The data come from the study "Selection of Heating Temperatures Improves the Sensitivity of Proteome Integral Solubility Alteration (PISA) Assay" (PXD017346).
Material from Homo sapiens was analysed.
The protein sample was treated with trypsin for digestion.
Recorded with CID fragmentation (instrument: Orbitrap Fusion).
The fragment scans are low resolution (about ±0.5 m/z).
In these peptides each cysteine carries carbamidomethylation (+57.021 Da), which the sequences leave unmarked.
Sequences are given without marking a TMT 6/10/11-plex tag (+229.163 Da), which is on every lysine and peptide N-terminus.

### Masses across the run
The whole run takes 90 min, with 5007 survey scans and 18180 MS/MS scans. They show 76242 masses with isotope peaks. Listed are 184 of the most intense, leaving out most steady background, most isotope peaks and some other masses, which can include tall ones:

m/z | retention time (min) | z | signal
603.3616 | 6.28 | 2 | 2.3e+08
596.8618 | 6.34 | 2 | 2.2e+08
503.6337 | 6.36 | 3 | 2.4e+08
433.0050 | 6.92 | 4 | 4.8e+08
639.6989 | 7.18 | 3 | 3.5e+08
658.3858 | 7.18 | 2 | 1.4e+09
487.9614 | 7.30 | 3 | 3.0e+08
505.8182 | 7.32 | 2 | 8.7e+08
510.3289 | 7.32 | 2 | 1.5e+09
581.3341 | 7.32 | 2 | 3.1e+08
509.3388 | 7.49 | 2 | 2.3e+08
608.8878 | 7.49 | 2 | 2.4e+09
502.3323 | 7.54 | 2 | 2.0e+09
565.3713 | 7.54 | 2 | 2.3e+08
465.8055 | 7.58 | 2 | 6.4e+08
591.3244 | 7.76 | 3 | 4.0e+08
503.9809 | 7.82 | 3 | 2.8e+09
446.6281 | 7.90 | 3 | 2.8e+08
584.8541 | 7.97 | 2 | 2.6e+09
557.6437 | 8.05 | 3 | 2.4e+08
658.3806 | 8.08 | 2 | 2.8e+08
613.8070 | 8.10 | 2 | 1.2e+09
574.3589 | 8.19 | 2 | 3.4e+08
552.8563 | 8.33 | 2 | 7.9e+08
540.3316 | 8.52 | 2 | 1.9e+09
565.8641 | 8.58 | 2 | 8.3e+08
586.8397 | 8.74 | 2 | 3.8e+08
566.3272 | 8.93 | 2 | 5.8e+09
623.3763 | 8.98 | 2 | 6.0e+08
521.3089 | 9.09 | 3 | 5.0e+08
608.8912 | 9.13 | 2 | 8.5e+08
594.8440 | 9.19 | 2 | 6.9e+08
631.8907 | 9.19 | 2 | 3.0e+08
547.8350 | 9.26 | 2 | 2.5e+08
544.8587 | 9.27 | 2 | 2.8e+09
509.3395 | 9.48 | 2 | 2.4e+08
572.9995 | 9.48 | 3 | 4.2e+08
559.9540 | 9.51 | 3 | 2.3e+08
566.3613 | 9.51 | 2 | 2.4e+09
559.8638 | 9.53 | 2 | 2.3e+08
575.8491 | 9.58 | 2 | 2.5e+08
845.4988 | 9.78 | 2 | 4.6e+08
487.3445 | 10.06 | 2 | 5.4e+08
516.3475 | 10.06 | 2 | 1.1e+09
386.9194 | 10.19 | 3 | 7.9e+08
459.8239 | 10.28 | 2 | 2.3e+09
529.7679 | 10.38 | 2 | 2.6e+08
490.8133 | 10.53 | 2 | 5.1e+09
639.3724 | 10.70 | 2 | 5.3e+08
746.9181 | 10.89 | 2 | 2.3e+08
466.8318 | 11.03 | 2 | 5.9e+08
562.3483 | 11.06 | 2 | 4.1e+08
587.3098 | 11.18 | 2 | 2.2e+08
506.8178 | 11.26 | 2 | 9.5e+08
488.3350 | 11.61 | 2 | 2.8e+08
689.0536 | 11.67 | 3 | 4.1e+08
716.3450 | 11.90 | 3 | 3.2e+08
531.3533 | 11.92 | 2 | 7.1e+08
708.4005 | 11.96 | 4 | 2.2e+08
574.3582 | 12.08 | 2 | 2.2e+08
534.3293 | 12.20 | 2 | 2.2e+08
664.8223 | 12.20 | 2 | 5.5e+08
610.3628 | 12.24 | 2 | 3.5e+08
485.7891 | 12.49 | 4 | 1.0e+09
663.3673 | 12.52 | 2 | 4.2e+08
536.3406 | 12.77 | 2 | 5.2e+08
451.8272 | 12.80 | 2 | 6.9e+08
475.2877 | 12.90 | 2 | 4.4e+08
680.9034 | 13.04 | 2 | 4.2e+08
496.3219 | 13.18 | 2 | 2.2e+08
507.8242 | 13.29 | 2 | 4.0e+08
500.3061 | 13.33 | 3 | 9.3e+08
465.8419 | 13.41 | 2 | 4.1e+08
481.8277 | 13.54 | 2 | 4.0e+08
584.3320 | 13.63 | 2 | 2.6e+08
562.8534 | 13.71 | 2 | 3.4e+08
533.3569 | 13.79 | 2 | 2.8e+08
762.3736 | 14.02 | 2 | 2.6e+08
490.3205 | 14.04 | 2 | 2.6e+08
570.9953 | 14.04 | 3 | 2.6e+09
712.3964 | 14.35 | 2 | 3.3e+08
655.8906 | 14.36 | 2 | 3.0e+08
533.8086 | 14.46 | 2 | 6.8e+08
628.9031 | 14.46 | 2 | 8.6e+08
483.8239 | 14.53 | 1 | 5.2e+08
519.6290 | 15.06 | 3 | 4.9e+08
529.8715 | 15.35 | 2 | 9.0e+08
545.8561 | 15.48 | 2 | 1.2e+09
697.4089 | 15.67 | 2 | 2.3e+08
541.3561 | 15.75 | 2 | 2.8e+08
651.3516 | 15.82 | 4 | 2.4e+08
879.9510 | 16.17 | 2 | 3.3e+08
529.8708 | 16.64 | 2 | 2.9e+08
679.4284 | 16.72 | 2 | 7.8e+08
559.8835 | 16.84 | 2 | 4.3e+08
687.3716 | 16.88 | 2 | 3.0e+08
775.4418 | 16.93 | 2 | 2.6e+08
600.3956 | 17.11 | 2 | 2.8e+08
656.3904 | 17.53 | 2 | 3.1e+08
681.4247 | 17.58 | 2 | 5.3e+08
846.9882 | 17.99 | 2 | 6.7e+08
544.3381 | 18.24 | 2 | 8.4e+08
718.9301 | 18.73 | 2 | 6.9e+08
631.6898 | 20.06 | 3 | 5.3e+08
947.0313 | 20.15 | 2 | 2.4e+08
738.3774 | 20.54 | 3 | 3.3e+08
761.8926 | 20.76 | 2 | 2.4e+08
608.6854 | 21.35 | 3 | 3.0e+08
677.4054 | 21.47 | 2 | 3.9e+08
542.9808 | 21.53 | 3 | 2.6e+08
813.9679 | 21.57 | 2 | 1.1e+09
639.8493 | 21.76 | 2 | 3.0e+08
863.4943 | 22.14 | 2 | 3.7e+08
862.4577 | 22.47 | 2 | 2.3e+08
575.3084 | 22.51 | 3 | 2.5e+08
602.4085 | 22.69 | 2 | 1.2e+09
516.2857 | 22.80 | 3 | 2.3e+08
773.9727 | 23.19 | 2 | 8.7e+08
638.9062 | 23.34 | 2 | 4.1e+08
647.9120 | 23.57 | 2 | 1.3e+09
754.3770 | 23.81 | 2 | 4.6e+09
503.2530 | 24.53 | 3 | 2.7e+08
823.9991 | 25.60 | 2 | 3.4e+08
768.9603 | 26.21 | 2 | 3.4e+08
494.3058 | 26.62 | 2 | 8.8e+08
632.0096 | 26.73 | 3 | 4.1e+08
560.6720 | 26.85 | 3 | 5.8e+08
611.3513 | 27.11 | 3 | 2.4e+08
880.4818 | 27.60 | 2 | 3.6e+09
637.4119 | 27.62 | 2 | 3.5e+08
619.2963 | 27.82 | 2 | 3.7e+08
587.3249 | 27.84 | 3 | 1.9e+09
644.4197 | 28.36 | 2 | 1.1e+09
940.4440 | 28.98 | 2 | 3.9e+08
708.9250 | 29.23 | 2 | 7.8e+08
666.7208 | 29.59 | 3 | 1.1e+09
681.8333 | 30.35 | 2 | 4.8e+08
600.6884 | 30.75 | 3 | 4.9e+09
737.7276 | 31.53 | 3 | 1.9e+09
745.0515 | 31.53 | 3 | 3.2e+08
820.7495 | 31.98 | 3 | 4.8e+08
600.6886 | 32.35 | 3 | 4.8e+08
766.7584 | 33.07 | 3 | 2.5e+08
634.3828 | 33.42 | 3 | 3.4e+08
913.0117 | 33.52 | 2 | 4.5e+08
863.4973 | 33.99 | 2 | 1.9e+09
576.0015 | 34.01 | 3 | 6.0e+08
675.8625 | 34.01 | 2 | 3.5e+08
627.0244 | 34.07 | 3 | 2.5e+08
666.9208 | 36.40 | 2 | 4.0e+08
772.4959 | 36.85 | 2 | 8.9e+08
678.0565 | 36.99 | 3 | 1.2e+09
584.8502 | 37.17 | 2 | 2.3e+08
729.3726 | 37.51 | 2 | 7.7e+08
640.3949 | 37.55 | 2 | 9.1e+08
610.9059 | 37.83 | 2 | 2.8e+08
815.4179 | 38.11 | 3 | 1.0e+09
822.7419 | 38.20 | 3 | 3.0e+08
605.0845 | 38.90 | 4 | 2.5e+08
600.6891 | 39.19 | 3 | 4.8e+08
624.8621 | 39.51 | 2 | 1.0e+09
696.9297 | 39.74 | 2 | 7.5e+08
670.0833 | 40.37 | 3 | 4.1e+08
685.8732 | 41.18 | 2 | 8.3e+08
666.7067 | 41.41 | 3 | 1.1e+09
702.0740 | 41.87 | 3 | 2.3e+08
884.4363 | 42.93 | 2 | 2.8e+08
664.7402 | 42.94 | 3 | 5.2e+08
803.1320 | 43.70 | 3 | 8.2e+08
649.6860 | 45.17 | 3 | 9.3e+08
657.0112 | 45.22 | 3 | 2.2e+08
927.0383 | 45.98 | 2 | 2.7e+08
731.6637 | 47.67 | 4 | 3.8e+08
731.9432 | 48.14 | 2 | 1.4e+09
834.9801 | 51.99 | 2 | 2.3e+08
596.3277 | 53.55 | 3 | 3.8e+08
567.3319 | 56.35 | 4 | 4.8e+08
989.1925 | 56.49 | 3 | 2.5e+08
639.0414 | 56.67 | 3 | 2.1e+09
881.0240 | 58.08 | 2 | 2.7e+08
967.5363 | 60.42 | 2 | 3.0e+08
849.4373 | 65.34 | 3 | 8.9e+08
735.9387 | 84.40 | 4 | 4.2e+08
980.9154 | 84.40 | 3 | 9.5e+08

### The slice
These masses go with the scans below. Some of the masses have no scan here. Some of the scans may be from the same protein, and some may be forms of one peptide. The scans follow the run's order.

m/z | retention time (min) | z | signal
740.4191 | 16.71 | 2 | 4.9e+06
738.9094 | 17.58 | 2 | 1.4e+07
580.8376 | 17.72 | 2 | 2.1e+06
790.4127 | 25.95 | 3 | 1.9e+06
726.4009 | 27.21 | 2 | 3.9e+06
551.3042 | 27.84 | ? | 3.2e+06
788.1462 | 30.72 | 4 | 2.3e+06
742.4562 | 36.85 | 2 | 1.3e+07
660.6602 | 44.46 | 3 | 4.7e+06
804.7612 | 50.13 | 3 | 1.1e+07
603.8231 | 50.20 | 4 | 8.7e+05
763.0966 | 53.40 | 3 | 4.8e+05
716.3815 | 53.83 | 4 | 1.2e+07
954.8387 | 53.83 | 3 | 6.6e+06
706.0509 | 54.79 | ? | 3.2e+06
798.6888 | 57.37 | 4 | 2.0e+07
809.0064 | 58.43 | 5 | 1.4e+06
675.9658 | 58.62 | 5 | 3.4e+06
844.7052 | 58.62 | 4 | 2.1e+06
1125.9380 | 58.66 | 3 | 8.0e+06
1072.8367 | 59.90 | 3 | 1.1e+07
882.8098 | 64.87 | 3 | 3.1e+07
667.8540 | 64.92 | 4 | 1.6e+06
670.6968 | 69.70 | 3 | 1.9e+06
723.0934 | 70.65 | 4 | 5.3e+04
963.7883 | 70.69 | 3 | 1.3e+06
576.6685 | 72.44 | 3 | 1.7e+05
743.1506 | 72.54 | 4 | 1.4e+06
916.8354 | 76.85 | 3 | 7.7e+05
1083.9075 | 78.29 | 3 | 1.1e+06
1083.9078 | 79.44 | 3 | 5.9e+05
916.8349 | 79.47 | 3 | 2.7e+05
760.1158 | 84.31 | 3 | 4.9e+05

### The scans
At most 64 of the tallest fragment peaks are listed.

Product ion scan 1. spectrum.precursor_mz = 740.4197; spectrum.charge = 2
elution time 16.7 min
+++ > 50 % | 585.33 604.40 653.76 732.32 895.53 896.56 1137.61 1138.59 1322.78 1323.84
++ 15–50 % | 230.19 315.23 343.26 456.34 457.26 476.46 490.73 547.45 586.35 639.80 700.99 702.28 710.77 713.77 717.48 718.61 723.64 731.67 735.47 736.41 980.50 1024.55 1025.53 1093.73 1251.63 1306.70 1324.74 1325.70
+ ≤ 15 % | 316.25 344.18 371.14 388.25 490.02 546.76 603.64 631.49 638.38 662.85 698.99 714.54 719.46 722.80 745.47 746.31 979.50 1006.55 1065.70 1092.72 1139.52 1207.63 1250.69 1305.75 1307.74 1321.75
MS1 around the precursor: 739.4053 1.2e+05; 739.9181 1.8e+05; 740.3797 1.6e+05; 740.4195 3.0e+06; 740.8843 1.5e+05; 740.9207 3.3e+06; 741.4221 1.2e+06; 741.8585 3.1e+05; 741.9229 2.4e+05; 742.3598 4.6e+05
Candidates, best first: {"LLECPHLNVR": "99%"}
Source protein: Importin-4 (IPO4, Q8TEX9)
Ions assigned: 585.33 -> b(3), 895.53 -> y(7), 1137.61 -> y(9), 456.34 -> b(2), 1024.55 -> y(8), 343.26 -> b(1), 731.67 -> p-H2O²⁺, 717.48 -> a(4), 735.47 -> y(6), 315.23 -> a(1), 736.41 -> y(6) isotope, 979.50 -> b(6), 1305.75 -> b(9), 745.47 -> b(4), 1006.55 -> y(8)-H2O, 1092.72 -> b(7), 371.14 -> y(3)-NH3, 388.25 -> y(3), 638.38 -> y(5)

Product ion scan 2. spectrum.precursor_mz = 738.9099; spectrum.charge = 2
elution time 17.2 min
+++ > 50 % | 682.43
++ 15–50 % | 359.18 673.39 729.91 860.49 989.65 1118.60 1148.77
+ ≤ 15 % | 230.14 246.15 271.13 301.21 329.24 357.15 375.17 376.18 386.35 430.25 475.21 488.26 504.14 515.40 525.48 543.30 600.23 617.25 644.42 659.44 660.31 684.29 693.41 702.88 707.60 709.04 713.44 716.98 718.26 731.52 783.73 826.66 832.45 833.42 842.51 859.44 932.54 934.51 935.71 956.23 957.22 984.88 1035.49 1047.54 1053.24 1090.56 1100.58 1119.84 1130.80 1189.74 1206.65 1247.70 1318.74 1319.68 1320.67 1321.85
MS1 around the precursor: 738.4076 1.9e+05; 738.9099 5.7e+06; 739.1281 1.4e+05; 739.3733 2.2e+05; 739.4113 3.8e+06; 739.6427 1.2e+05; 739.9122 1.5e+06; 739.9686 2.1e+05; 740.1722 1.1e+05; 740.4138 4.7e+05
Candidates, best first: {"VTLTSEEEARL": "99%"}
Source protein: L-lactate dehydrogenase A chain (LDHA, P00338)
Ions assigned: 1118.60 -> b(8), 1148.77 -> y(10), 673.39 -> b(10)²⁺, 989.65 -> b(7), 359.18 -> y(3), 860.49 -> b(6), 729.91 -> p-H2O²⁺, 617.25 -> y(5), 934.51 -> y(8), 329.24 -> b(1), 644.42 -> b(4), 488.26 -> y(4), 430.25 -> b(2), 1047.54 -> y(9), 543.30 -> b(3), 833.42 -> y(7), 301.21 -> a(1), 1189.74 -> b(9), 842.51 -> b(6)-H2O, 731.52 -> b(5), 713.44 -> b(5)-H2O, 1090.56 -> a(8), 1100.58 -> b(8)-H2O, 935.71 -> y(8) isotope

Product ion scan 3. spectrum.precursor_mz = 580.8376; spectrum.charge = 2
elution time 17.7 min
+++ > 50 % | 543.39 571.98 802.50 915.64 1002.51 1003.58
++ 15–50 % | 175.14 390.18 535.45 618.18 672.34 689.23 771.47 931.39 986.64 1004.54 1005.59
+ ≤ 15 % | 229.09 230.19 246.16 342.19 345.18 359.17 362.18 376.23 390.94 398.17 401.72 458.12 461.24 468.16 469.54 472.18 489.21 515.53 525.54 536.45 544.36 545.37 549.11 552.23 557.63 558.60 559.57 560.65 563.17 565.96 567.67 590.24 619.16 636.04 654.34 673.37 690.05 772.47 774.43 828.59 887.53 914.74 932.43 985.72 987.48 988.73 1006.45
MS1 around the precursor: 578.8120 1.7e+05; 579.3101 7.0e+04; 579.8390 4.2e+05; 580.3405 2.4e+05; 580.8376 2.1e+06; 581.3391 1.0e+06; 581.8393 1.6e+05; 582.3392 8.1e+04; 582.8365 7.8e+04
Candidates, best first: {"CVEALLAR": "99%"}
Source protein: DNA-binding protein RFXANK (RFXANK, O14593)
Ions assigned: 802.50 -> b(5), 915.64 -> b(6), 543.39 -> y(5), 571.98 -> p-H2O²⁺, 618.18 -> b(3), 689.23 -> b(4), 986.64 -> b(7), 771.47 -> y(7), 390.18 -> b(1), 672.34 -> y(6), 175.14 -> y(1), 489.21 -> b(2), 362.18 -> a(1), 342.19 -> y(3)-NH3, 229.09 -> y(2)-NH3, 690.05 -> b(4) isotope, 619.16 -> b(3) isotope, 461.24 -> a(2), 987.48 -> b(7) isotope, 590.24 -> a(3), 544.36 -> y(5) isotope, 359.17 -> y(3), 774.43 -> a(5), 654.34 -> y(6)-H2O, 246.16 -> y(2), 673.37 -> y(6) isotope, 772.47 -> y(7) isotope, 887.53 -> a(6)

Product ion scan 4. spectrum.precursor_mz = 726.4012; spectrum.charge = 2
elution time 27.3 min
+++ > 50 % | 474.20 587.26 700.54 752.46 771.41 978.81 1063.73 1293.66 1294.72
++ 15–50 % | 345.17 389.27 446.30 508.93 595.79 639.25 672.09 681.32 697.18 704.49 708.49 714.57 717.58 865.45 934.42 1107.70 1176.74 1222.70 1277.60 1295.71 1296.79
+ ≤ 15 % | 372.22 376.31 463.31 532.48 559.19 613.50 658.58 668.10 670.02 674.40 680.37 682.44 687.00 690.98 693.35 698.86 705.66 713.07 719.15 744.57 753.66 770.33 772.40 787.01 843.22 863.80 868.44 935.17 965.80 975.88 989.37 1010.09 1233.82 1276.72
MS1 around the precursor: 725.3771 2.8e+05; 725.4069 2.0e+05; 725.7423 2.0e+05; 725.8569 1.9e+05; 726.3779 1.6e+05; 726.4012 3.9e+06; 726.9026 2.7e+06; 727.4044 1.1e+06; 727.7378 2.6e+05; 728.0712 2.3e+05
Candidates, best first: {"DELIAYELTR": "99%"}
Source protein: Ubiquitin carboxyl-terminal hydrolase 13 (USP13, Q92995)
Ions assigned: 700.54 -> b(4), 1063.73 -> b(7), 978.81 -> y(8), 771.41 -> b(5), 587.26 -> b(3), 752.46 -> y(6), 474.20 -> b(2), 717.58 -> p-H2O²⁺, 1107.70 -> y(9), 345.17 -> b(1), 934.42 -> b(6), 865.45 -> y(7), 389.27 -> y(3), 681.32 -> y(5), 446.30 -> a(2), 1176.74 -> b(8), 1277.60 -> b(9), 372.22 -> y(3)-NH3, 559.19 -> a(3), 753.66 -> y(6) isotope, 772.40 -> b(5) isotope

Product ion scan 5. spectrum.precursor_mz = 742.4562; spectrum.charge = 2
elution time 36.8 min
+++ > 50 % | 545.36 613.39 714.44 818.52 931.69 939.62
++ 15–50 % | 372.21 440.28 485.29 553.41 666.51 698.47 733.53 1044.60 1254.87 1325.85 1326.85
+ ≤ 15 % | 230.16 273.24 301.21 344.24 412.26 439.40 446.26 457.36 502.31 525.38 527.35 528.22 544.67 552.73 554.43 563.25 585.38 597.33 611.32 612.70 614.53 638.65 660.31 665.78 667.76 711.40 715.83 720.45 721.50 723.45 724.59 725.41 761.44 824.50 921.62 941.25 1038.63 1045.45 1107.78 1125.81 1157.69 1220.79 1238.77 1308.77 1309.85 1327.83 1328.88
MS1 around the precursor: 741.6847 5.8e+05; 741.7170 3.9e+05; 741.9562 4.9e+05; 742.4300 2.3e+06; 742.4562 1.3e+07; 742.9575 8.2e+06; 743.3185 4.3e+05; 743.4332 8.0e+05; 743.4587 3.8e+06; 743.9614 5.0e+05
Candidates, best first: {"PLLIGTDVSLAR": "99%"}
Source protein: DDB1- and CUL4-associated factor 1 (DCAF1, Q9Y4B6)
Ions assigned: 545.36 -> y(5), 939.62 -> b(7), 818.52 -> y(8), 931.69 -> y(9), 553.41 -> b(3), 666.51 -> b(4), 440.28 -> b(2), 372.21 -> y(7)-H2O²⁺, 1044.60 -> y(10), 733.53 -> p-H2O²⁺, 412.26 -> a(2), 1038.63 -> b(8), 1309.85 -> b(11), 723.45 -> b(5), 1157.69 -> y(11), 1107.78 -> b(9)-H2O, 1125.81 -> b(9), 525.38 -> a(3), 824.50 -> b(6), 1220.79 -> b(10)-H2O, 554.43 -> b(3) isotope, 724.59 -> b(5) isotope, 761.44 -> y(7), 1045.45 -> y(10) isotope, 527.35 -> y(5)-H2O, 921.62 -> b(7)-H2O, 660.31 -> y(6), 446.26 -> y(4), 1238.77 -> b(10)

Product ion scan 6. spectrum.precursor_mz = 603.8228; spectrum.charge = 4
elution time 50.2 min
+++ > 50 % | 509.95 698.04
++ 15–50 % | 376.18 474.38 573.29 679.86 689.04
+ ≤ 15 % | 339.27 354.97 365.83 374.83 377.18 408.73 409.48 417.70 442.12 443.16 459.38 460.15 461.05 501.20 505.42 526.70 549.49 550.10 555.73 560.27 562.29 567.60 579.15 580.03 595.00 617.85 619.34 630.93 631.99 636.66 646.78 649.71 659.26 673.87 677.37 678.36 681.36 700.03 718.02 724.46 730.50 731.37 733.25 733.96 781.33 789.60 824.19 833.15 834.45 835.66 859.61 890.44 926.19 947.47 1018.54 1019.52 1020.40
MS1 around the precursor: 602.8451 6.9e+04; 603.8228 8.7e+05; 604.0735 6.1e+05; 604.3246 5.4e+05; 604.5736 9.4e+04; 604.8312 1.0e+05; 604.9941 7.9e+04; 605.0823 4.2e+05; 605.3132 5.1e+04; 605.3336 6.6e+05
Candidates, best first: {"EIFTNLAPFSEVSADGEK": "99%"}
Source protein: DENN domain-containing protein 10 (DENND10, Q8TCE6) (or a close relative)
Ions assigned: 698.04 -> y(11)²⁺, 509.95 -> b(7)²⁺, 474.38 -> b(6)²⁺, 376.18 -> y(1), 689.04 -> y(11)-H2O²⁺, 834.45 -> b(5), 789.60 -> b(12)²⁺, 562.29 -> y(3), 1018.54 -> b(7), 833.15 -> b(13)²⁺, 677.37 -> y(4), 733.25 -> y(12)²⁺, 505.42 -> y(2), 377.18 -> y(1) isotope, 947.47 -> b(6), 619.34 -> b(3), 678.36 -> y(4) isotope

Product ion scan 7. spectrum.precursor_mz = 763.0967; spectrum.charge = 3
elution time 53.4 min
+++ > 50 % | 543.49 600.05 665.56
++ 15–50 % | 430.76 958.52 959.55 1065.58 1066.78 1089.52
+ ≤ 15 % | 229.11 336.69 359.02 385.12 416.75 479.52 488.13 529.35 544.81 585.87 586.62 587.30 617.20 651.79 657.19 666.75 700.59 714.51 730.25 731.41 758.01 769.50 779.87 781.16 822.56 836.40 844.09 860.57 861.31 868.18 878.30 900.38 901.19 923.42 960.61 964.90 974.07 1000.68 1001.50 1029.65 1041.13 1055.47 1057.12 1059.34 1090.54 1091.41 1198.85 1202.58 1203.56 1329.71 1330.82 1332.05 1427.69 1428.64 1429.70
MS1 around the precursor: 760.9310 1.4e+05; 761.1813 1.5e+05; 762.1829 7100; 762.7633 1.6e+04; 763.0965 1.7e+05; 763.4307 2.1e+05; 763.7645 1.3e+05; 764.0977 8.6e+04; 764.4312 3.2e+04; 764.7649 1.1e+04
Candidates, best first: {"KLCPQLMPMLEEALR": "99%"}
Source protein: Importin-4 (IPO4, Q8TEX9)
Ions assigned: 600.05 -> b(6)²⁺, 543.49 -> b(5)²⁺, 665.56 -> b(7)²⁺, 958.52 -> y(8), 959.55 -> y(8) isotope, 430.76 -> b(3)²⁺, 1089.52 -> y(9), 1090.54 -> y(9) isotope, 488.13 -> y(4), 1057.12 -> b(14)²⁺, 714.51 -> y(12)²⁺, 617.20 -> y(5), 1202.58 -> y(10), 900.38 -> b(11)²⁺, 1203.56 -> y(10) isotope, 1000.68 -> b(13)²⁺, 861.31 -> y(7), 964.90 -> b(12)²⁺, 1329.71 -> b(7), 587.30 -> b(1), 1427.69 -> y(12), 1428.64 -> y(12) isotope, 1198.85 -> b(6), 700.59 -> b(2), 860.57 -> b(3), 730.25 -> y(6)

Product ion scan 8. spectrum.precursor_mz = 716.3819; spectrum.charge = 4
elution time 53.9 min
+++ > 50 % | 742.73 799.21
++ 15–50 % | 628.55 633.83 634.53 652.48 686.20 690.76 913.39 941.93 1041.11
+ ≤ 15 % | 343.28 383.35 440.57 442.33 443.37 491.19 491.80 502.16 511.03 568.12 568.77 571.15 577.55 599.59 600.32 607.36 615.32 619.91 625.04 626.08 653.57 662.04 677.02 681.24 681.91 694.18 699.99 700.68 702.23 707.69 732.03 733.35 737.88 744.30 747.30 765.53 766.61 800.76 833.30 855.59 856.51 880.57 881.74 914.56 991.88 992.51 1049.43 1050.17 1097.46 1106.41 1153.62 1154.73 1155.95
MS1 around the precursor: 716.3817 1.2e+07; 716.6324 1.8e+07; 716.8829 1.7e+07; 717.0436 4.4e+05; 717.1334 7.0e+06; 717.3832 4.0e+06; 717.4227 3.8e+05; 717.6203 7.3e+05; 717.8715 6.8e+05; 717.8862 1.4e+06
Candidates, best first: {"LVPLLDTGDIIIDGGNSEYRDTTR": "99%"}
Source protein: 6-phosphogluconate dehydrogenase, decarboxylating (PGD, P52209)
Ions assigned: 799.21 -> y(14)²⁺, 742.73 -> y(13)²⁺, 690.76 -> b(11)²⁺, 686.20 -> y(12)²⁺, 628.55 -> y(11)²⁺, 941.93 -> y(17)²⁺, 633.83 -> b(10)²⁺, 652.48 -> b(4), 913.39 -> y(16)²⁺, 634.53 -> b(4)-H2O, 442.33 -> b(2), 747.30 -> b(12)²⁺, 855.59 -> y(15)²⁺, 765.53 -> b(5), 1153.62 -> b(9), 577.55 -> b(9)²⁺, 1154.73 -> b(9) isotope, 880.57 -> b(6), 653.57 -> b(4) isotope, 766.61 -> b(5) isotope, 443.37 -> b(2) isotope, 343.28 -> b(1)

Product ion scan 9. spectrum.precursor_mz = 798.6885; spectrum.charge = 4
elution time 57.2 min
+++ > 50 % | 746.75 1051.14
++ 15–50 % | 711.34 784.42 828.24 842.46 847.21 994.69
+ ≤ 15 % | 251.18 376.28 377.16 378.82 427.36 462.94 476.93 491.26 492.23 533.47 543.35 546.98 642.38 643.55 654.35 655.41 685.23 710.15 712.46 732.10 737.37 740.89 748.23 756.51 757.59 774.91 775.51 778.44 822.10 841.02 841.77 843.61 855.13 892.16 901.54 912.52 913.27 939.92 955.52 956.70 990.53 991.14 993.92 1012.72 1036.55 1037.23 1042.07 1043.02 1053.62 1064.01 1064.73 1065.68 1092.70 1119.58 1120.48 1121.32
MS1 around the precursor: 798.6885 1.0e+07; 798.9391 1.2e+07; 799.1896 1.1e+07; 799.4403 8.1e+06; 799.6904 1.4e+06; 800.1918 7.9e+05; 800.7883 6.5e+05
Candidates, best first: {"SLLVNPVLFPNREDYIHLMGYDK": "99%"}
Source protein: Transmembrane protein 70, mitochondrial (TMEM70, Q9BUB7)
Ions assigned: 746.75 -> b(17)³⁺, 784.42 -> b(18)³⁺, 842.46 -> y(5), 711.34 -> y(4), 828.24 -> b(19)³⁺, 843.61 -> y(5) isotope, 912.52 -> b(14)²⁺, 955.52 -> y(6), 376.28 -> y(1), 993.92 -> b(15)²⁺, 654.35 -> y(3), 939.92 -> b(22)³⁺, 756.51 -> b(5), 956.70 -> y(6) isotope, 1119.58 -> b(17)²⁺, 491.26 -> y(2), 546.98 -> y(7)²⁺, 655.41 -> y(3) isotope, 757.59 -> b(5) isotope, 642.38 -> b(4), 990.53 -> y(14)²⁺, 377.16 -> y(1) isotope, 492.23 -> y(2) isotope

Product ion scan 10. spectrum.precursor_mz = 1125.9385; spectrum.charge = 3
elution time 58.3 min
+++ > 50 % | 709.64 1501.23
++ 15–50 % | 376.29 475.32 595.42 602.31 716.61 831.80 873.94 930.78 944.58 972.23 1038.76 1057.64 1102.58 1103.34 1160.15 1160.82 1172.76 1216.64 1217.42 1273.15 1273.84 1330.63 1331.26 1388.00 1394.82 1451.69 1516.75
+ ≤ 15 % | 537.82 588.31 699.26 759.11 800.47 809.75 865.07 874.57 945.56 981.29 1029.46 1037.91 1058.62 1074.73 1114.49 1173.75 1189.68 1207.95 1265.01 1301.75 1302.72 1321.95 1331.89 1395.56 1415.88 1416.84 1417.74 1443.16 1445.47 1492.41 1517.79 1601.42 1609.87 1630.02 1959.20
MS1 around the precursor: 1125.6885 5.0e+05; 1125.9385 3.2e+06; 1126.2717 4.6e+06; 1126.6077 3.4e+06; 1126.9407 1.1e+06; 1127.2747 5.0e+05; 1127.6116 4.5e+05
Candidates, best first: {"QEDKDDLDVTELTNEDLLDQLVK": "99%"}
Source protein: Isoform Gamma of Lamina-associated polypeptide 2, isoforms beta/gamma (TMPO, P42167-2) (or a close relative)
Ions assigned: 1501.23 -> b(22)²⁺, 709.64 -> b(8)²⁺, 1451.69 -> b(21)²⁺, 595.42 -> b(6)²⁺, 930.78 -> y(14)²⁺ or b(12)²⁺, 1330.63 -> b(19)²⁺, 1160.15 -> b(16)²⁺, 1388.00 -> y(20)²⁺, 873.94 -> b(11)²⁺, 1102.58 -> b(15)²⁺, 1172.76 -> y(8), 716.61 -> y(4), 1273.15 -> b(18)²⁺, 1216.64 -> b(17)²⁺, 1057.64 -> y(7), 1516.75 -> b(9) or y(11), 602.31 -> b(3), 944.58 -> y(6), 475.32 -> y(2), 376.29 -> y(1), 1394.82 -> b(20)²⁺, 972.23 -> b(13)-H2O²⁺, 759.11 -> y(11)²⁺ or b(9)²⁺, 1415.88 -> y(10), 981.29 -> b(13)²⁺, 1189.68 -> b(6), 537.82 -> b(5)²⁺, 945.56 -> y(6) isotope, 1301.75 -> y(9), 588.31 -> y(3), 1173.75 -> y(8) isotope, 1416.84 -> y(10) isotope, 1058.62 -> y(7) isotope, 1417.74 -> b(8), 1959.20 -> y(15), 865.07 -> b(11)-H2O²⁺, 1445.47 -> y(21)²⁺, 1630.02 -> y(12), 809.75 -> b(10)²⁺

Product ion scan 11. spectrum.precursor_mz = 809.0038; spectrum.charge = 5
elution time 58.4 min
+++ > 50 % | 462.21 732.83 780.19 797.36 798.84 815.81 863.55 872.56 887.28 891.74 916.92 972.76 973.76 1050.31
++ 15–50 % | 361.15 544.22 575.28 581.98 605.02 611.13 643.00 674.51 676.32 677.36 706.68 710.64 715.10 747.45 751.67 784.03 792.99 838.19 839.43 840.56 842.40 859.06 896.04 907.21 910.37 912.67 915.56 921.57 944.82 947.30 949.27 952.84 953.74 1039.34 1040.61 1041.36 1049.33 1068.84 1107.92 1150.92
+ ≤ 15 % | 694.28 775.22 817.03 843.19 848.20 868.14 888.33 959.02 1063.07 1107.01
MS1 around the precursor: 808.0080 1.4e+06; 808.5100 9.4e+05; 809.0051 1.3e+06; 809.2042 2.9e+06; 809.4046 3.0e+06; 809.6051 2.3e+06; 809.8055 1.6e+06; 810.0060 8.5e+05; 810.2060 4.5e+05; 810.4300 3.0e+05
Candidates, best first: {"AMASINERPVIFALSNPTAQAECTAEEAYTLTEGR": "90%"}
Source protein: NAD-dependent malic enzyme, mitochondrial (ME2, P23368)
Ions assigned: 780.19 -> b(12)²⁺, 972.76 -> b(16)²⁺, 462.21 -> y(4), 839.43 -> y(7), 676.32 -> y(6), 840.56 -> y(7) isotope, 706.68 -> b(11)²⁺, 575.28 -> y(5), 1049.33 -> y(19)²⁺, 910.37 -> y(8), 361.15 -> y(3), 1039.34 -> y(9), 677.36 -> y(6) isotope

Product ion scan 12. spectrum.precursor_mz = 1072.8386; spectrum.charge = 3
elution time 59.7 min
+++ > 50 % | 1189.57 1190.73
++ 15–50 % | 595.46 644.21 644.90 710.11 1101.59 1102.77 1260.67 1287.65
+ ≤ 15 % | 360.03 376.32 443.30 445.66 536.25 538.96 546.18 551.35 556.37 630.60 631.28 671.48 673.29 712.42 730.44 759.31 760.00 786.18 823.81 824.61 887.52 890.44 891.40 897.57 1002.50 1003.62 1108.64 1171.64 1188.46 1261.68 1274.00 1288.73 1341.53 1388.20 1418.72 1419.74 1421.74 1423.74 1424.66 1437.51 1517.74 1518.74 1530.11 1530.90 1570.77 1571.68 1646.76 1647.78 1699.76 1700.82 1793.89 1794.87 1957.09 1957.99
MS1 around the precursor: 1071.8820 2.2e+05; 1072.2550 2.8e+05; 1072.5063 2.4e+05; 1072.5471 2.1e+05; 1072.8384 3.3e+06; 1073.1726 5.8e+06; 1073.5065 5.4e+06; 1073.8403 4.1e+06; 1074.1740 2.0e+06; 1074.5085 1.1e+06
Candidates, best first: {"NVLDSEDVWMVEFYAPW(+15.99)CGHCK": "75%", "NVLDSEDVWMVEFYAP(+15.99)WCGHCK": "20%"}
Source protein: Protein disulfide-isomerase A6 (PDIA6, Q15084)
Ions assigned (first sequence): 1189.57 -> y(7), 1190.73 -> y(7) isotope, 595.46 -> y(7)²⁺, 1101.59 -> b(8), 710.11 -> b(10)²⁺, 644.21 -> y(13)³⁺ or b(9)²⁺, 1260.67 -> y(8), 1102.77 -> b(8) isotope, 1287.65 -> b(9), 759.31 -> b(11)²⁺, 1002.50 -> b(7), 671.48 -> b(4), 1274.00 -> y(18)²⁺, 1288.73 -> b(9) isotope, 1418.72 -> b(10), 1423.74 -> y(9), 1261.68 -> y(8) isotope, 823.81 -> b(12)²⁺, 1517.74 -> b(11), 890.44 -> y(5), 730.44 -> y(4), 536.25 -> y(2), 1646.76 -> b(12), 897.57 -> b(13)²⁺, 1518.74 -> b(11) isotope, 1424.66 -> y(9) isotope, 1419.74 -> b(10) isotope, 1570.77 -> y(10), 556.37 -> b(3), 1647.78 -> b(12) isotope, 1003.62 -> b(7) isotope, 1700.82 -> y(11) isotope, 1957.99 -> b(14) isotope, 1699.76 -> y(11), 1957.09 -> b(14), 445.66 -> y(5)²⁺, 1793.89 -> b(13), 891.40 -> y(5) isotope, 1571.68 -> y(10) isotope, 673.29 -> y(3), 1794.87 -> b(13) isotope, 887.52 -> b(6), 1171.64 -> y(7)-H2O, 376.32 -> y(1), 443.30 -> b(2)

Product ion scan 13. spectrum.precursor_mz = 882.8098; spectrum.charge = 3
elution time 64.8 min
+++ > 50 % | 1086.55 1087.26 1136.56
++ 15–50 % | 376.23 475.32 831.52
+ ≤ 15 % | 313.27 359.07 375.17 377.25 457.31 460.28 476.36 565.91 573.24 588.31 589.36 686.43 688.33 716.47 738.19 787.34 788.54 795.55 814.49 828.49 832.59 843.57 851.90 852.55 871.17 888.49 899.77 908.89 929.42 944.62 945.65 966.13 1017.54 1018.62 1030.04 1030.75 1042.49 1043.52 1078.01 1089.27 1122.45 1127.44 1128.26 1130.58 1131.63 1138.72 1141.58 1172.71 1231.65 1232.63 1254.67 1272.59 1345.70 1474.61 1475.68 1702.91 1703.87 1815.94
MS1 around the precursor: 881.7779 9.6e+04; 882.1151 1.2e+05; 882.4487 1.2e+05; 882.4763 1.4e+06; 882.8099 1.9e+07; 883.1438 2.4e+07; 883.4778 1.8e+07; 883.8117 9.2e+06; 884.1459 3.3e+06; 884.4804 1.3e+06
Relative to scan 10, the neutral mass is about 729.39 Da lighter. Recurring here: scan 10's y(1), y(2), y(3), y(4), y(6) and y(8). Moved by the same mass, divided by the ion's charge: that scan's b(6) to 460.28 (b(2) here), b(8) to 688.33 (b(4) here), b(15)²⁺ to 738.19 (b(11)²⁺ here), b(16)²⁺ to 795.55 (b(12)²⁺ here), b(17)²⁺ to 851.90 (b(13)²⁺ here).
Candidates, best first: {"DDLDVTELTNEDLLDQLVK": "99%"}
Source protein: Isoform Gamma of Lamina-associated polypeptide 2, isoforms beta/gamma (TMPO, P42167-2) (or a close relative)
Ions assigned: 1136.56 -> b(18)²⁺, 1086.55 -> b(17)²⁺, 376.23 -> y(1), 475.32 -> y(2), 831.52 -> y(5), 787.34 -> b(5), 1130.58 -> b(8), 908.89 -> b(14)²⁺, 1017.54 -> b(7), 1078.01 -> b(17)-H2O²⁺ or b(17)-NH3²⁺, 738.19 -> b(11)²⁺, 588.31 -> y(3), 1231.65 -> b(9), 944.62 -> y(6), 1131.63 -> b(8) isotope, 377.25 -> y(1) isotope, 1018.62 -> b(7) isotope, 832.59 -> y(5) isotope, 795.55 -> b(12)²⁺, 851.90 -> b(13)²⁺, 716.47 -> y(4), 476.36 -> y(2) isotope, 573.24 -> b(3), 1232.63 -> b(9) isotope, 1030.04 -> b(16)²⁺, 888.49 -> b(6), 788.54 -> b(5) isotope, 1172.71 -> y(8), 1474.61 -> b(11), 589.36 -> y(3) isotope, 1475.68 -> b(11) isotope, 945.65 -> y(6) isotope, 688.33 -> b(4), 871.17 -> y(13)-H2O²⁺, 1815.94 -> b(14), 1702.91 -> b(13), 460.28 -> b(2), 1345.70 -> b(10), 1703.87 -> b(13) isotope

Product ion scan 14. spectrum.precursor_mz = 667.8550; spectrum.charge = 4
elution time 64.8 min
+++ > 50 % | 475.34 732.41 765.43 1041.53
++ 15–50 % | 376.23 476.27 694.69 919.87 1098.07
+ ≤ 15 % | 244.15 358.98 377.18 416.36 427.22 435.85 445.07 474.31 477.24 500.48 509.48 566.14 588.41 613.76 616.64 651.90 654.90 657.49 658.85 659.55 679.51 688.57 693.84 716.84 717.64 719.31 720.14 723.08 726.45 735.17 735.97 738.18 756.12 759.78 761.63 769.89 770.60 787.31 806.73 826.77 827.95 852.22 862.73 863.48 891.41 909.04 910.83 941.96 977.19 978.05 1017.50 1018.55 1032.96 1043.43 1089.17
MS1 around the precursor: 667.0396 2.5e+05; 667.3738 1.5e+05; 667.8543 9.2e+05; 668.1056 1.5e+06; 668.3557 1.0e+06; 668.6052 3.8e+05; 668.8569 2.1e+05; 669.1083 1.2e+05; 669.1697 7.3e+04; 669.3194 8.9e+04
Against scan 13, this peptide measures about 21.98 Da heavier. Shared peaks include that scan's b(4), b(5), b(7), y(1), y(2) and y(3). Shifted by that mass, divided by the ion's charge: scan 13's b(14)²⁺ to 919.87.
Candidates, best first: {"DDLDVTELTNEDLLDQLVK + a sodium ion in place of a proton (+21.982 Da) (site open)": "90%"}
Source protein: Isoform Gamma of Lamina-associated polypeptide 2, isoforms beta/gamma (TMPO, P42167-2) (or a close relative)
Ions assigned: 475.34 -> y(2), 376.23 -> y(1), 919.87 -> b(14)²⁺, 476.27 -> y(2) isotope, 688.57 -> b(4), 500.48 -> b(7)-H2O²⁺, 588.41 -> y(3), 769.89 -> y(11)²⁺, 977.19 -> b(15)²⁺, 377.18 -> y(1) isotope, 826.77 -> y(12)²⁺, 787.31 -> b(5), 719.31 -> y(10)²⁺, 1017.50 -> b(7), 1018.55 -> b(7) isotope

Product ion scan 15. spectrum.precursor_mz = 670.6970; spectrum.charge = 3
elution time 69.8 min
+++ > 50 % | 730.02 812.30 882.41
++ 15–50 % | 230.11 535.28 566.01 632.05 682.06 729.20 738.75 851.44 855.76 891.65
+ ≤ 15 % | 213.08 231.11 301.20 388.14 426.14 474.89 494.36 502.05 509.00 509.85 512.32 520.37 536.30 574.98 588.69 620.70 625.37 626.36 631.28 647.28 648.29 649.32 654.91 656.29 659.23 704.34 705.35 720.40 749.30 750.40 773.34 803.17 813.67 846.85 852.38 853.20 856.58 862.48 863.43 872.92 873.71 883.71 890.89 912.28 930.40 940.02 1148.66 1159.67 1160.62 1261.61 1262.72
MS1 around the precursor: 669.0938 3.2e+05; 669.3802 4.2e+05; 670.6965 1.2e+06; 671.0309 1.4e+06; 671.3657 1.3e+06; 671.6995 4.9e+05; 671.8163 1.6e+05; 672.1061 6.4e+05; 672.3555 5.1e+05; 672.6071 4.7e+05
Candidates, best first: {"SQTTGFPSLITIFSAPN": "99%"}
Source protein: Protein phosphatase 3 catalytic subunit alpha (PPP3CA, Q08209) (or a close relative)
Ions assigned: 812.30 -> b(13)²⁺, 738.75 -> b(12)²⁺, 230.11 -> y(2), 855.76 -> b(14)²⁺, 566.01 -> b(9)-H2O²⁺, 535.28 -> y(5), 851.44 -> b(6), 682.06 -> b(11)²⁺, 631.28 -> y(6)-NH3 or b(10)²⁺, 749.30 -> y(7), 648.29 -> y(6), 862.48 -> y(8), 852.38 -> b(6) isotope, 890.89 -> b(15)²⁺, 574.98 -> b(9)²⁺, 750.40 -> y(7) isotope, 301.20 -> y(3), 704.34 -> b(5), 1159.67 -> y(11), 649.32 -> y(6) isotope, 536.30 -> y(5) isotope, 388.14 -> y(4), 863.43 -> y(8) isotope, 213.08 -> y(2)-NH3, 705.35 -> b(5) isotope, 1148.66 -> b(9), 647.28 -> b(4), 1261.61 -> b(10), 1262.72 -> b(10) isotope

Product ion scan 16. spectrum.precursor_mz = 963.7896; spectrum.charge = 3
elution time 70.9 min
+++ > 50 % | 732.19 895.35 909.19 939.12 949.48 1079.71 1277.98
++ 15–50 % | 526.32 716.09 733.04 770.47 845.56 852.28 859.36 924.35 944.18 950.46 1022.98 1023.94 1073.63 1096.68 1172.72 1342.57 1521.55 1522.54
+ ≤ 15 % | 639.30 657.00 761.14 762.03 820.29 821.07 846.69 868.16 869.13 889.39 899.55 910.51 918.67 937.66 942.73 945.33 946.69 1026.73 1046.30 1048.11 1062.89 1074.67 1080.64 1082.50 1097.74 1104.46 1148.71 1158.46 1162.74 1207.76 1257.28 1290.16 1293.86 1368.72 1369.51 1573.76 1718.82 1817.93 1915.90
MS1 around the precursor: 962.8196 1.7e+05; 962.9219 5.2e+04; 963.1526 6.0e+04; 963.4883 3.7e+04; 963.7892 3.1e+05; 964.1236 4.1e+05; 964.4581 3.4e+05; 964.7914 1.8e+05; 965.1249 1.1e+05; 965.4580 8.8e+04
Candidates, best first: {"WDFAAEPEDCAPVVVELPEGIEMG": "90%"}
Source protein: Protein AAR2 homolog (AAR2, Q9Y312)
Ions assigned: 909.19 -> b(14)²⁺, 1079.71 -> b(17)²⁺, 949.48 -> b(6), 1277.98 -> b(21)²⁺, 732.19 -> y(7), 1022.98 -> b(16)²⁺, 1073.63 -> y(10), 859.36 -> b(13)²⁺, 1521.55 -> b(11), 950.46 -> b(6) isotope, 1342.57 -> b(22)²⁺, 733.04 -> y(7) isotope, 1172.72 -> y(11), 845.56 -> y(8), 1368.72 -> y(13), 1915.90 -> b(15), 820.29 -> b(5), 1074.67 -> y(10) isotope

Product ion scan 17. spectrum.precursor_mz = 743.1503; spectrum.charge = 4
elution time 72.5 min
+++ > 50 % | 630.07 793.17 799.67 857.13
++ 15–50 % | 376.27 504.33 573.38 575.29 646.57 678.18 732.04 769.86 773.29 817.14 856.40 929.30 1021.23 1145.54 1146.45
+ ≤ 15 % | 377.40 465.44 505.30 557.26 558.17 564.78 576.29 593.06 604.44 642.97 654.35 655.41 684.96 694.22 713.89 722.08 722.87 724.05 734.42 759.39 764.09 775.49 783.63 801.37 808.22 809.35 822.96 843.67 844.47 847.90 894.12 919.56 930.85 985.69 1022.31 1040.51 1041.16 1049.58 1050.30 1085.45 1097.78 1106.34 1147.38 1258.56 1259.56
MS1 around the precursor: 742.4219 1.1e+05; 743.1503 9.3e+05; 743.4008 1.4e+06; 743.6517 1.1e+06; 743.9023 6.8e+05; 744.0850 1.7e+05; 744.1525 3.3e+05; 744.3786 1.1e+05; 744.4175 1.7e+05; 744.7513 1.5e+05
Candidates, best first: {"YCTFNDDIQGTAAVALAGLLAAQK": "99%"}
Source protein: NAD-dependent malic enzyme, mitochondrial (ME2, P23368)
Ions assigned: 799.67 -> b(12)-H2O²⁺, 504.33 -> y(2), 575.29 -> y(3), 376.27 -> y(1), 646.57 -> y(4), 929.30 -> b(15)²⁺ or y(7), 1021.23 -> b(17)²⁺, 856.40 -> y(16)²⁺, 1145.54 -> b(7), 573.38 -> b(7)²⁺, 1146.45 -> b(7) isotope, 678.18 -> y(12)²⁺, 773.29 -> a(4) or b(11)²⁺, 985.69 -> b(16)²⁺, 576.29 -> y(3) isotope, 764.09 -> y(14)²⁺, 783.63 -> y(15)-H2O²⁺, 801.37 -> b(4), 654.35 -> b(3), 505.30 -> y(2) isotope, 1258.56 -> b(8), 1085.45 -> y(20)²⁺, 465.44 -> y(7)²⁺, 593.06 -> y(10)²⁺, 1106.34 -> b(19)²⁺, 1049.58 -> b(18)²⁺, 1259.56 -> b(8) isotope, 377.40 -> y(1) isotope, 759.39 -> y(5), 1040.51 -> b(18)-H2O²⁺

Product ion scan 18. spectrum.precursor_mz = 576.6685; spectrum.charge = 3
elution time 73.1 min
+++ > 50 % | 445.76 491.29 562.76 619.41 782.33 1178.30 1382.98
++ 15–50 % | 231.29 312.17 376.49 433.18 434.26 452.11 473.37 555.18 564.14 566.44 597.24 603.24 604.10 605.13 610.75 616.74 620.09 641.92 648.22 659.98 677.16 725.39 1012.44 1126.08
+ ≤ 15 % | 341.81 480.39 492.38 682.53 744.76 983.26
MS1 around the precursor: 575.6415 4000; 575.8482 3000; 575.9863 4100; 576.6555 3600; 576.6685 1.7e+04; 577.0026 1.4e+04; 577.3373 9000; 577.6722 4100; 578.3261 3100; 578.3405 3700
Candidates, best first: not identified

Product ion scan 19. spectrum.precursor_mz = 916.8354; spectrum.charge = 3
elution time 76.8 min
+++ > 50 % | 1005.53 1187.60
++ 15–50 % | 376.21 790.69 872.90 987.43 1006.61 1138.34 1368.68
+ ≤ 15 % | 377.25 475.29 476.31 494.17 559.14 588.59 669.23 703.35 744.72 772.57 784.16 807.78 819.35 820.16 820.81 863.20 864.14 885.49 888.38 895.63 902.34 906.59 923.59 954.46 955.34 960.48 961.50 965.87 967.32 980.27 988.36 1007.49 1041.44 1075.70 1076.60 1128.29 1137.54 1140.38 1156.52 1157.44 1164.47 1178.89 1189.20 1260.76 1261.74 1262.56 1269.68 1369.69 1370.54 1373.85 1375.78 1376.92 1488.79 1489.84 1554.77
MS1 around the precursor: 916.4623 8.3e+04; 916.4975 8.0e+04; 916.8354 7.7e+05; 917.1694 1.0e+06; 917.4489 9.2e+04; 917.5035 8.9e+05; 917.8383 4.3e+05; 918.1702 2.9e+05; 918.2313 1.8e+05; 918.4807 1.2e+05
Candidates, best first: {"DDVFLSVPCILGQN(+0.98)GISDLVK": "98%"}
Source protein: L-lactate dehydrogenase A chain (LDHA, P00338)
Ions assigned: 1187.60 -> b(20)²⁺, 1005.53 -> b(7), 376.21 -> y(1), 872.90 -> y(14)²⁺, 1006.61 -> b(7) isotope, 790.69 -> y(5), 987.43 -> b(7)-H2O, 475.29 -> y(2), 819.35 -> b(5), 703.35 -> y(4), 980.27 -> b(16)²⁺, 988.36 -> b(7)-H2O isotope, 1137.54 -> b(19)²⁺, 1260.76 -> y(10), 1488.79 -> b(11), 1075.70 -> y(8), 1489.84 -> b(11) isotope, 960.48 -> y(7), 906.59 -> b(6), 1261.74 -> y(10) isotope, 1375.78 -> b(10), 820.16 -> b(5) isotope, 1076.60 -> y(8) isotope, 588.59 -> y(3), 559.14 -> b(3), 888.38 -> b(6)-H2O, 885.49 -> y(6)-H2O, 377.25 -> y(1) isotope, 476.31 -> y(2) isotope, 1373.85 -> y(11), 923.59 -> b(15)²⁺, 1376.92 -> b(10) isotope

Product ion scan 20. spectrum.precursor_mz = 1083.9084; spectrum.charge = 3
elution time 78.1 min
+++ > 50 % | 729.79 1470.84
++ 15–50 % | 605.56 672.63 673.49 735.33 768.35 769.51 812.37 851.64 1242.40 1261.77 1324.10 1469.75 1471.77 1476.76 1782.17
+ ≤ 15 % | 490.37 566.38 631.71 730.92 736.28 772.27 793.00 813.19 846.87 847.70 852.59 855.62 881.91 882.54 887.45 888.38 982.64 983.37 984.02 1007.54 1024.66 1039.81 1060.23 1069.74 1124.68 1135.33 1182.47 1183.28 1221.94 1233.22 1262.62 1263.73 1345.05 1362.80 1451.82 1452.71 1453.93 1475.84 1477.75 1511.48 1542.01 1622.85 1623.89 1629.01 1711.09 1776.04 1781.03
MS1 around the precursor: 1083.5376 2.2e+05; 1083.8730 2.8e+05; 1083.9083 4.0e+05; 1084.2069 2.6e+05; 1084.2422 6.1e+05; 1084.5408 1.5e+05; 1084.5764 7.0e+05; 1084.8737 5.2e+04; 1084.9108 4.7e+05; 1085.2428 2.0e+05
Relative to scan 15, the neutral mass is about 1239.63 Da heavier. Shared peaks include scan 15's b(6), b(10), b(13)²⁺ and b(14)²⁺. Shifted by that mass: scan 15's y(2) to 1469.75 (y(10) here).
Candidates, best first: {"SQTTGFPSLITIFSAPNYLDVYN(+0.98)NK": "80%", "SQTTGFPSLITIFSAPNYLDVYNN(+0.98)K": "10%"}
Source protein: Protein phosphatase 3 catalytic subunit alpha (PPP3CA, Q08209) (or a close relative)
Ions assigned (first sequence): 729.79 -> b(12)-H2O²⁺, 1470.84 -> y(10) isotope, 1469.75 -> y(10), 768.35 -> y(4), 812.37 -> b(13)²⁺, 605.56 -> y(3), 851.64 -> b(6), 1261.77 -> b(10), 888.38 -> y(13)²⁺, 982.64 -> y(6), 490.37 -> y(2), 855.62 -> b(14)²⁺, 1362.80 -> b(11), 631.71 -> b(10)²⁺, 1262.62 -> b(10) isotope, 1452.71 -> y(10)-NH3, 1475.84 -> b(12), 1781.03 -> b(15), 1451.82 -> y(10)-H2O, 1622.85 -> b(13), 1007.54 -> a(8)

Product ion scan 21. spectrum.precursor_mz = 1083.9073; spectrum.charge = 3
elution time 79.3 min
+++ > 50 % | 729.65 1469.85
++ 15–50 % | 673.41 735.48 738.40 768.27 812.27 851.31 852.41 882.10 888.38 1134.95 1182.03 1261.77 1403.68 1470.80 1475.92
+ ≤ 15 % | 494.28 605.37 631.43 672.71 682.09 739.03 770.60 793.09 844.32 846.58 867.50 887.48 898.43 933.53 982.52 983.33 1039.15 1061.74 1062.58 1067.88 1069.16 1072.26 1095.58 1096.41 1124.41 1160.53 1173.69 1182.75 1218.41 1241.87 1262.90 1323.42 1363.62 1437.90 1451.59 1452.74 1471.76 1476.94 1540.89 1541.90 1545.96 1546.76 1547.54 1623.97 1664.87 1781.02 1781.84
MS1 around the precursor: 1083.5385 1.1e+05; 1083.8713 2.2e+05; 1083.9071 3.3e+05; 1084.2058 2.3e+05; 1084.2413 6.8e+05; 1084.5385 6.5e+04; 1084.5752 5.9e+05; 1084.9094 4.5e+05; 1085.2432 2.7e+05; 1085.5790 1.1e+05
Candidates, best first: {"SQTTGFPSLITIFSAPNYLDVYN(+0.98)NK": "45%", "SQTTGFPSLITIFSAPNYLDVYNN(+0.98)K": "45%"}
Source protein: Protein phosphatase 3 catalytic subunit alpha (PPP3CA, Q08209) (or a close relative)
Ions assigned (first sequence): 729.65 -> b(12)-H2O²⁺, 1469.85 -> y(10), 1470.80 -> y(10) isotope, 735.48 -> y(10)²⁺, 812.27 -> b(13)²⁺, 882.10 -> b(15)-H2O²⁺, 1261.77 -> b(10), 738.40 -> b(12)²⁺, 1475.92 -> b(12), 888.38 -> y(13)²⁺, 1403.68 -> y(23)²⁺, 1134.95 -> b(19)²⁺, 1452.74 -> y(10)-NH3, 1781.02 -> b(15), 982.52 -> y(6), 1781.84 -> b(15) isotope, 682.09 -> b(11)²⁺, 1476.94 -> b(12) isotope, 983.33 -> y(6) isotope, 605.37 -> y(3), 631.43 -> b(10)²⁺, 867.50 -> y(5), 846.58 -> b(14)-H2O²⁺, 1069.16 -> b(18)-H2O²⁺, 1241.87 -> b(21)²⁺, 1541.90 -> y(11) isotope, 1262.90 -> b(10) isotope, 1540.89 -> y(11), 1437.90 -> b(24)²⁺, 1323.42 -> b(22)²⁺, 1095.58 -> y(7)

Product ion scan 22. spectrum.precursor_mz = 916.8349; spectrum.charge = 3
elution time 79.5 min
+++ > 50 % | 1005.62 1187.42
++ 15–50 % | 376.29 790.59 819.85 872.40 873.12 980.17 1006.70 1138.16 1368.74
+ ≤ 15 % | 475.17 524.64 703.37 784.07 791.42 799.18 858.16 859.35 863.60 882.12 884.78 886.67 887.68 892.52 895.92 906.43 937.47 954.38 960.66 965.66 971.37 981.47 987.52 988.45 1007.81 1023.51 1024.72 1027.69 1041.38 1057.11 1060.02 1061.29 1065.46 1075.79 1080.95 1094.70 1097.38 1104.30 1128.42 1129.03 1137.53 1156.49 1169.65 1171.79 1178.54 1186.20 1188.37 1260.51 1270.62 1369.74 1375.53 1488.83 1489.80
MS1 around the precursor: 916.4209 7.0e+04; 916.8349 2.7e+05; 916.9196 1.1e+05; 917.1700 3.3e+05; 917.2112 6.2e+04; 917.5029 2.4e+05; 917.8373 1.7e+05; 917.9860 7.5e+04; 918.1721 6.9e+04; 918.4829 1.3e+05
Same precursor as scan 19, but 3 min later. Shared peaks include scan 19's b(19)²⁺, b(20)²⁺, y(1), y(4), y(5), y(7), y(8) and y(14)²⁺.
Candidates, best first: {"DDVFLSVPCILGQN(+0.98)GISDLVK": "98%"}
Source protein: L-lactate dehydrogenase A chain (LDHA, P00338)
Ions assigned: 1005.62 -> b(7), 1187.42 -> b(20)²⁺, 376.29 -> y(1), 1006.70 -> b(7) isotope, 872.40 -> y(14)²⁺, 980.17 -> b(16)²⁺, 790.59 -> y(5), 987.52 -> b(7)-H2O, 1137.53 -> b(19)²⁺, 1023.51 -> b(17)²⁺, 1075.79 -> y(8), 965.66 -> y(16)²⁺, 1488.83 -> b(11), 703.37 -> y(4), 1489.80 -> b(11) isotope, 863.60 -> y(14)-H2O²⁺, 906.43 -> b(6), 988.45 -> b(7)-H2O isotope, 960.66 -> y(7)

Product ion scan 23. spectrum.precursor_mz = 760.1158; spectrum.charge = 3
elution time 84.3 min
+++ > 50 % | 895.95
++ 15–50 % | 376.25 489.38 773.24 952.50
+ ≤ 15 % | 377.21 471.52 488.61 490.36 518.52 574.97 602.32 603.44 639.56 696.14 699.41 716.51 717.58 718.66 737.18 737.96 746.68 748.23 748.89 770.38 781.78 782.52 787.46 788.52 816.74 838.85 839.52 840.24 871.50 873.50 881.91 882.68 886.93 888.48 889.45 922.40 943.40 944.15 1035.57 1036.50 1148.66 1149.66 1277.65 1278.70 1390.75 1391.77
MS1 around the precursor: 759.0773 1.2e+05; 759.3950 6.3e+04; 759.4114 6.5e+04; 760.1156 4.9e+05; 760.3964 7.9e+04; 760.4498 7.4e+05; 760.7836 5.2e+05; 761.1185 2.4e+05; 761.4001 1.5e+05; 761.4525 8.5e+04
Candidates, best first: {"TELDSFLIEITANILK": "99%"}
Source protein: 6-phosphogluconate dehydrogenase, decarboxylating (PGD, P52209)
Ions assigned: 895.95 -> b(14)²⁺, 489.38 -> y(2), 952.50 -> b(15)²⁺, 773.24 -> b(12)-H2O²⁺, 376.25 -> y(1), 746.68 -> b(11)²⁺, 696.14 -> b(10)²⁺, 490.36 -> y(2) isotope, 716.51 -> y(4), 639.56 -> b(9)²⁺, 574.97 -> b(8)²⁺, 1148.66 -> b(8), 377.21 -> y(1) isotope, 717.58 -> y(4) isotope, 838.85 -> b(13)²⁺, 602.32 -> y(3), 1035.57 -> b(7), 888.48 -> y(6), 1149.66 -> b(8) isotope, 1277.65 -> b(9), 889.45 -> y(6) isotope, 1036.50 -> b(7) isotope, 1390.75 -> b(10), 1391.77 -> b(10) isotope, 1278.70 -> b(9) isotope

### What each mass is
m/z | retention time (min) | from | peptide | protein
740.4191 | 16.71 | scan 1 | LLECPHLNVR | IPO4
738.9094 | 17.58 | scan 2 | VTLTSEEEARL | LDHA
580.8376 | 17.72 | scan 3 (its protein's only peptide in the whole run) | CVEALLAR | RFXANK (rests on one peptide)
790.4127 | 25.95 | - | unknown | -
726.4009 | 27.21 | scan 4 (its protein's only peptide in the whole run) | DELIAYELTR | USP13 (rests on one peptide)
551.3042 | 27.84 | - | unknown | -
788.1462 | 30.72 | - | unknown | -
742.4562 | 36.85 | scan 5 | PLLIGTDVSLAR | DCAF1
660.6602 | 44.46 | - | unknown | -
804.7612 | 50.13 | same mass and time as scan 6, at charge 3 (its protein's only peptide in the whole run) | EIFTNLAPFSEVSADGEK | DENND10 (or a close relative) (rests on one peptide)
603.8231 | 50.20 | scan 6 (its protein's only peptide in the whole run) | EIFTNLAPFSEVSADGEK | DENND10 (or a close relative) (rests on one peptide)
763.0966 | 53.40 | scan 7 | KLCPQLMPMLEEALR | IPO4
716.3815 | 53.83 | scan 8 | LVPLLDTGDIIIDGGNSEYRDTTR | PGD
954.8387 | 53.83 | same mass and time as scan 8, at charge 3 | LVPLLDTGDIIIDGGNSEYRDTTR | PGD
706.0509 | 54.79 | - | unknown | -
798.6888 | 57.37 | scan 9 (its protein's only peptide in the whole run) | SLLVNPVLFPNREDYIHLMGYDK | TMEM70 (rests on one peptide)
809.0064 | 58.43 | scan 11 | AMASINERPVIFALSNPTAQAECTAEEAYTLTEGR | ME2
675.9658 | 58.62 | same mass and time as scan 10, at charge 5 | QEDKDDLDVTELTNEDLLDQLVK | TMPO (or a close relative)
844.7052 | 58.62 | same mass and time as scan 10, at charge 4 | QEDKDDLDVTELTNEDLLDQLVK | TMPO (or a close relative)
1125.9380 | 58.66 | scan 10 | QEDKDDLDVTELTNEDLLDQLVK | TMPO (or a close relative)
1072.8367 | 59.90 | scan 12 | NVLDSEDVWMVEFYAPW(+15.99)CGHCK (site uncertain) | PDIA6
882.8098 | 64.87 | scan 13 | DDLDVTELTNEDLLDQLVK | TMPO (or a close relative)
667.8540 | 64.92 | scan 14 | DDLDVTELTNEDLLDQLVK plus a sodium ion in place of a proton (+21.982 Da), site not determined | TMPO (or a close relative)
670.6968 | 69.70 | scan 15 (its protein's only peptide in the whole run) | SQTTGFPSLITIFSAPN | PPP3CA (or a close relative) (rests on one peptide)
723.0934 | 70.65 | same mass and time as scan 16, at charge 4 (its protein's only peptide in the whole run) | WDFAAEPEDCAPVVVELPEGIEMG | AAR2 (rests on one peptide)
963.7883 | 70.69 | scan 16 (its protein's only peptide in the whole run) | WDFAAEPEDCAPVVVELPEGIEMG | AAR2 (rests on one peptide)
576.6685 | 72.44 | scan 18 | unknown | -
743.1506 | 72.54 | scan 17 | YCTFNDDIQGTAAVALAGLLAAQK | ME2
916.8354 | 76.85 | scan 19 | DDVFLSVPCILGQN(+0.98)GISDLVK | LDHA
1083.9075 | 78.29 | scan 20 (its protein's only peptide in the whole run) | SQTTGFPSLITIFSAPNYLDVYN(+0.98)NK (site uncertain) | PPP3CA (or a close relative) (rests on one peptide)
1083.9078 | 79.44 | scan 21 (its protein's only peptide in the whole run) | SQTTGFPSLITIFSAPNYLDVYN(+0.98)NK (site uncertain) | PPP3CA (or a close relative) (rests on one peptide)
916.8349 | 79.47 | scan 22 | DDVFLSVPCILGQN(+0.98)GISDLVK | LDHA
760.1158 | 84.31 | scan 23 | TELDSFLIEITANILK | PGD

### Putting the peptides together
- Scans 1 and 7: 2 peptides of Importin-4 (IPO4, Q8TEX9). These scans cover residues 348-362 and 705-714 of its 1081 residues.
- Scans 2, 19 and 22: 2 peptides of L-lactate dehydrogenase A chain (LDHA, P00338). These scans cover residues 285-316 of its 332 residues.
- Scans 8 and 23: 2 peptides of 6-phosphogluconate dehydrogenase, decarboxylating (PGD, P52209). These scans cover residues 88-111 and 226-241 of its 483 residues.
- Scans 10, 13 and 14: 2 peptides of Isoform Gamma of Lamina-associated polypeptide 2, isoforms beta/gamma (TMPO, P42167-2). These scans cover residues 104-126 of its 345 residues. Each could also come from a close relative.
- Scans 11 and 17: 2 peptides of NAD-dependent malic enzyme, mitochondrial (ME2, P23368). These scans cover residues 273-296 and 406-440 of its 584 residues.
- Scans 15, 20 and 21: 2 peptides of Protein phosphatase 3 catalytic subunit alpha (PPP3CA, Q08209). These scans cover residues 294-318 of its 521 residues. Each could also come from a close relative.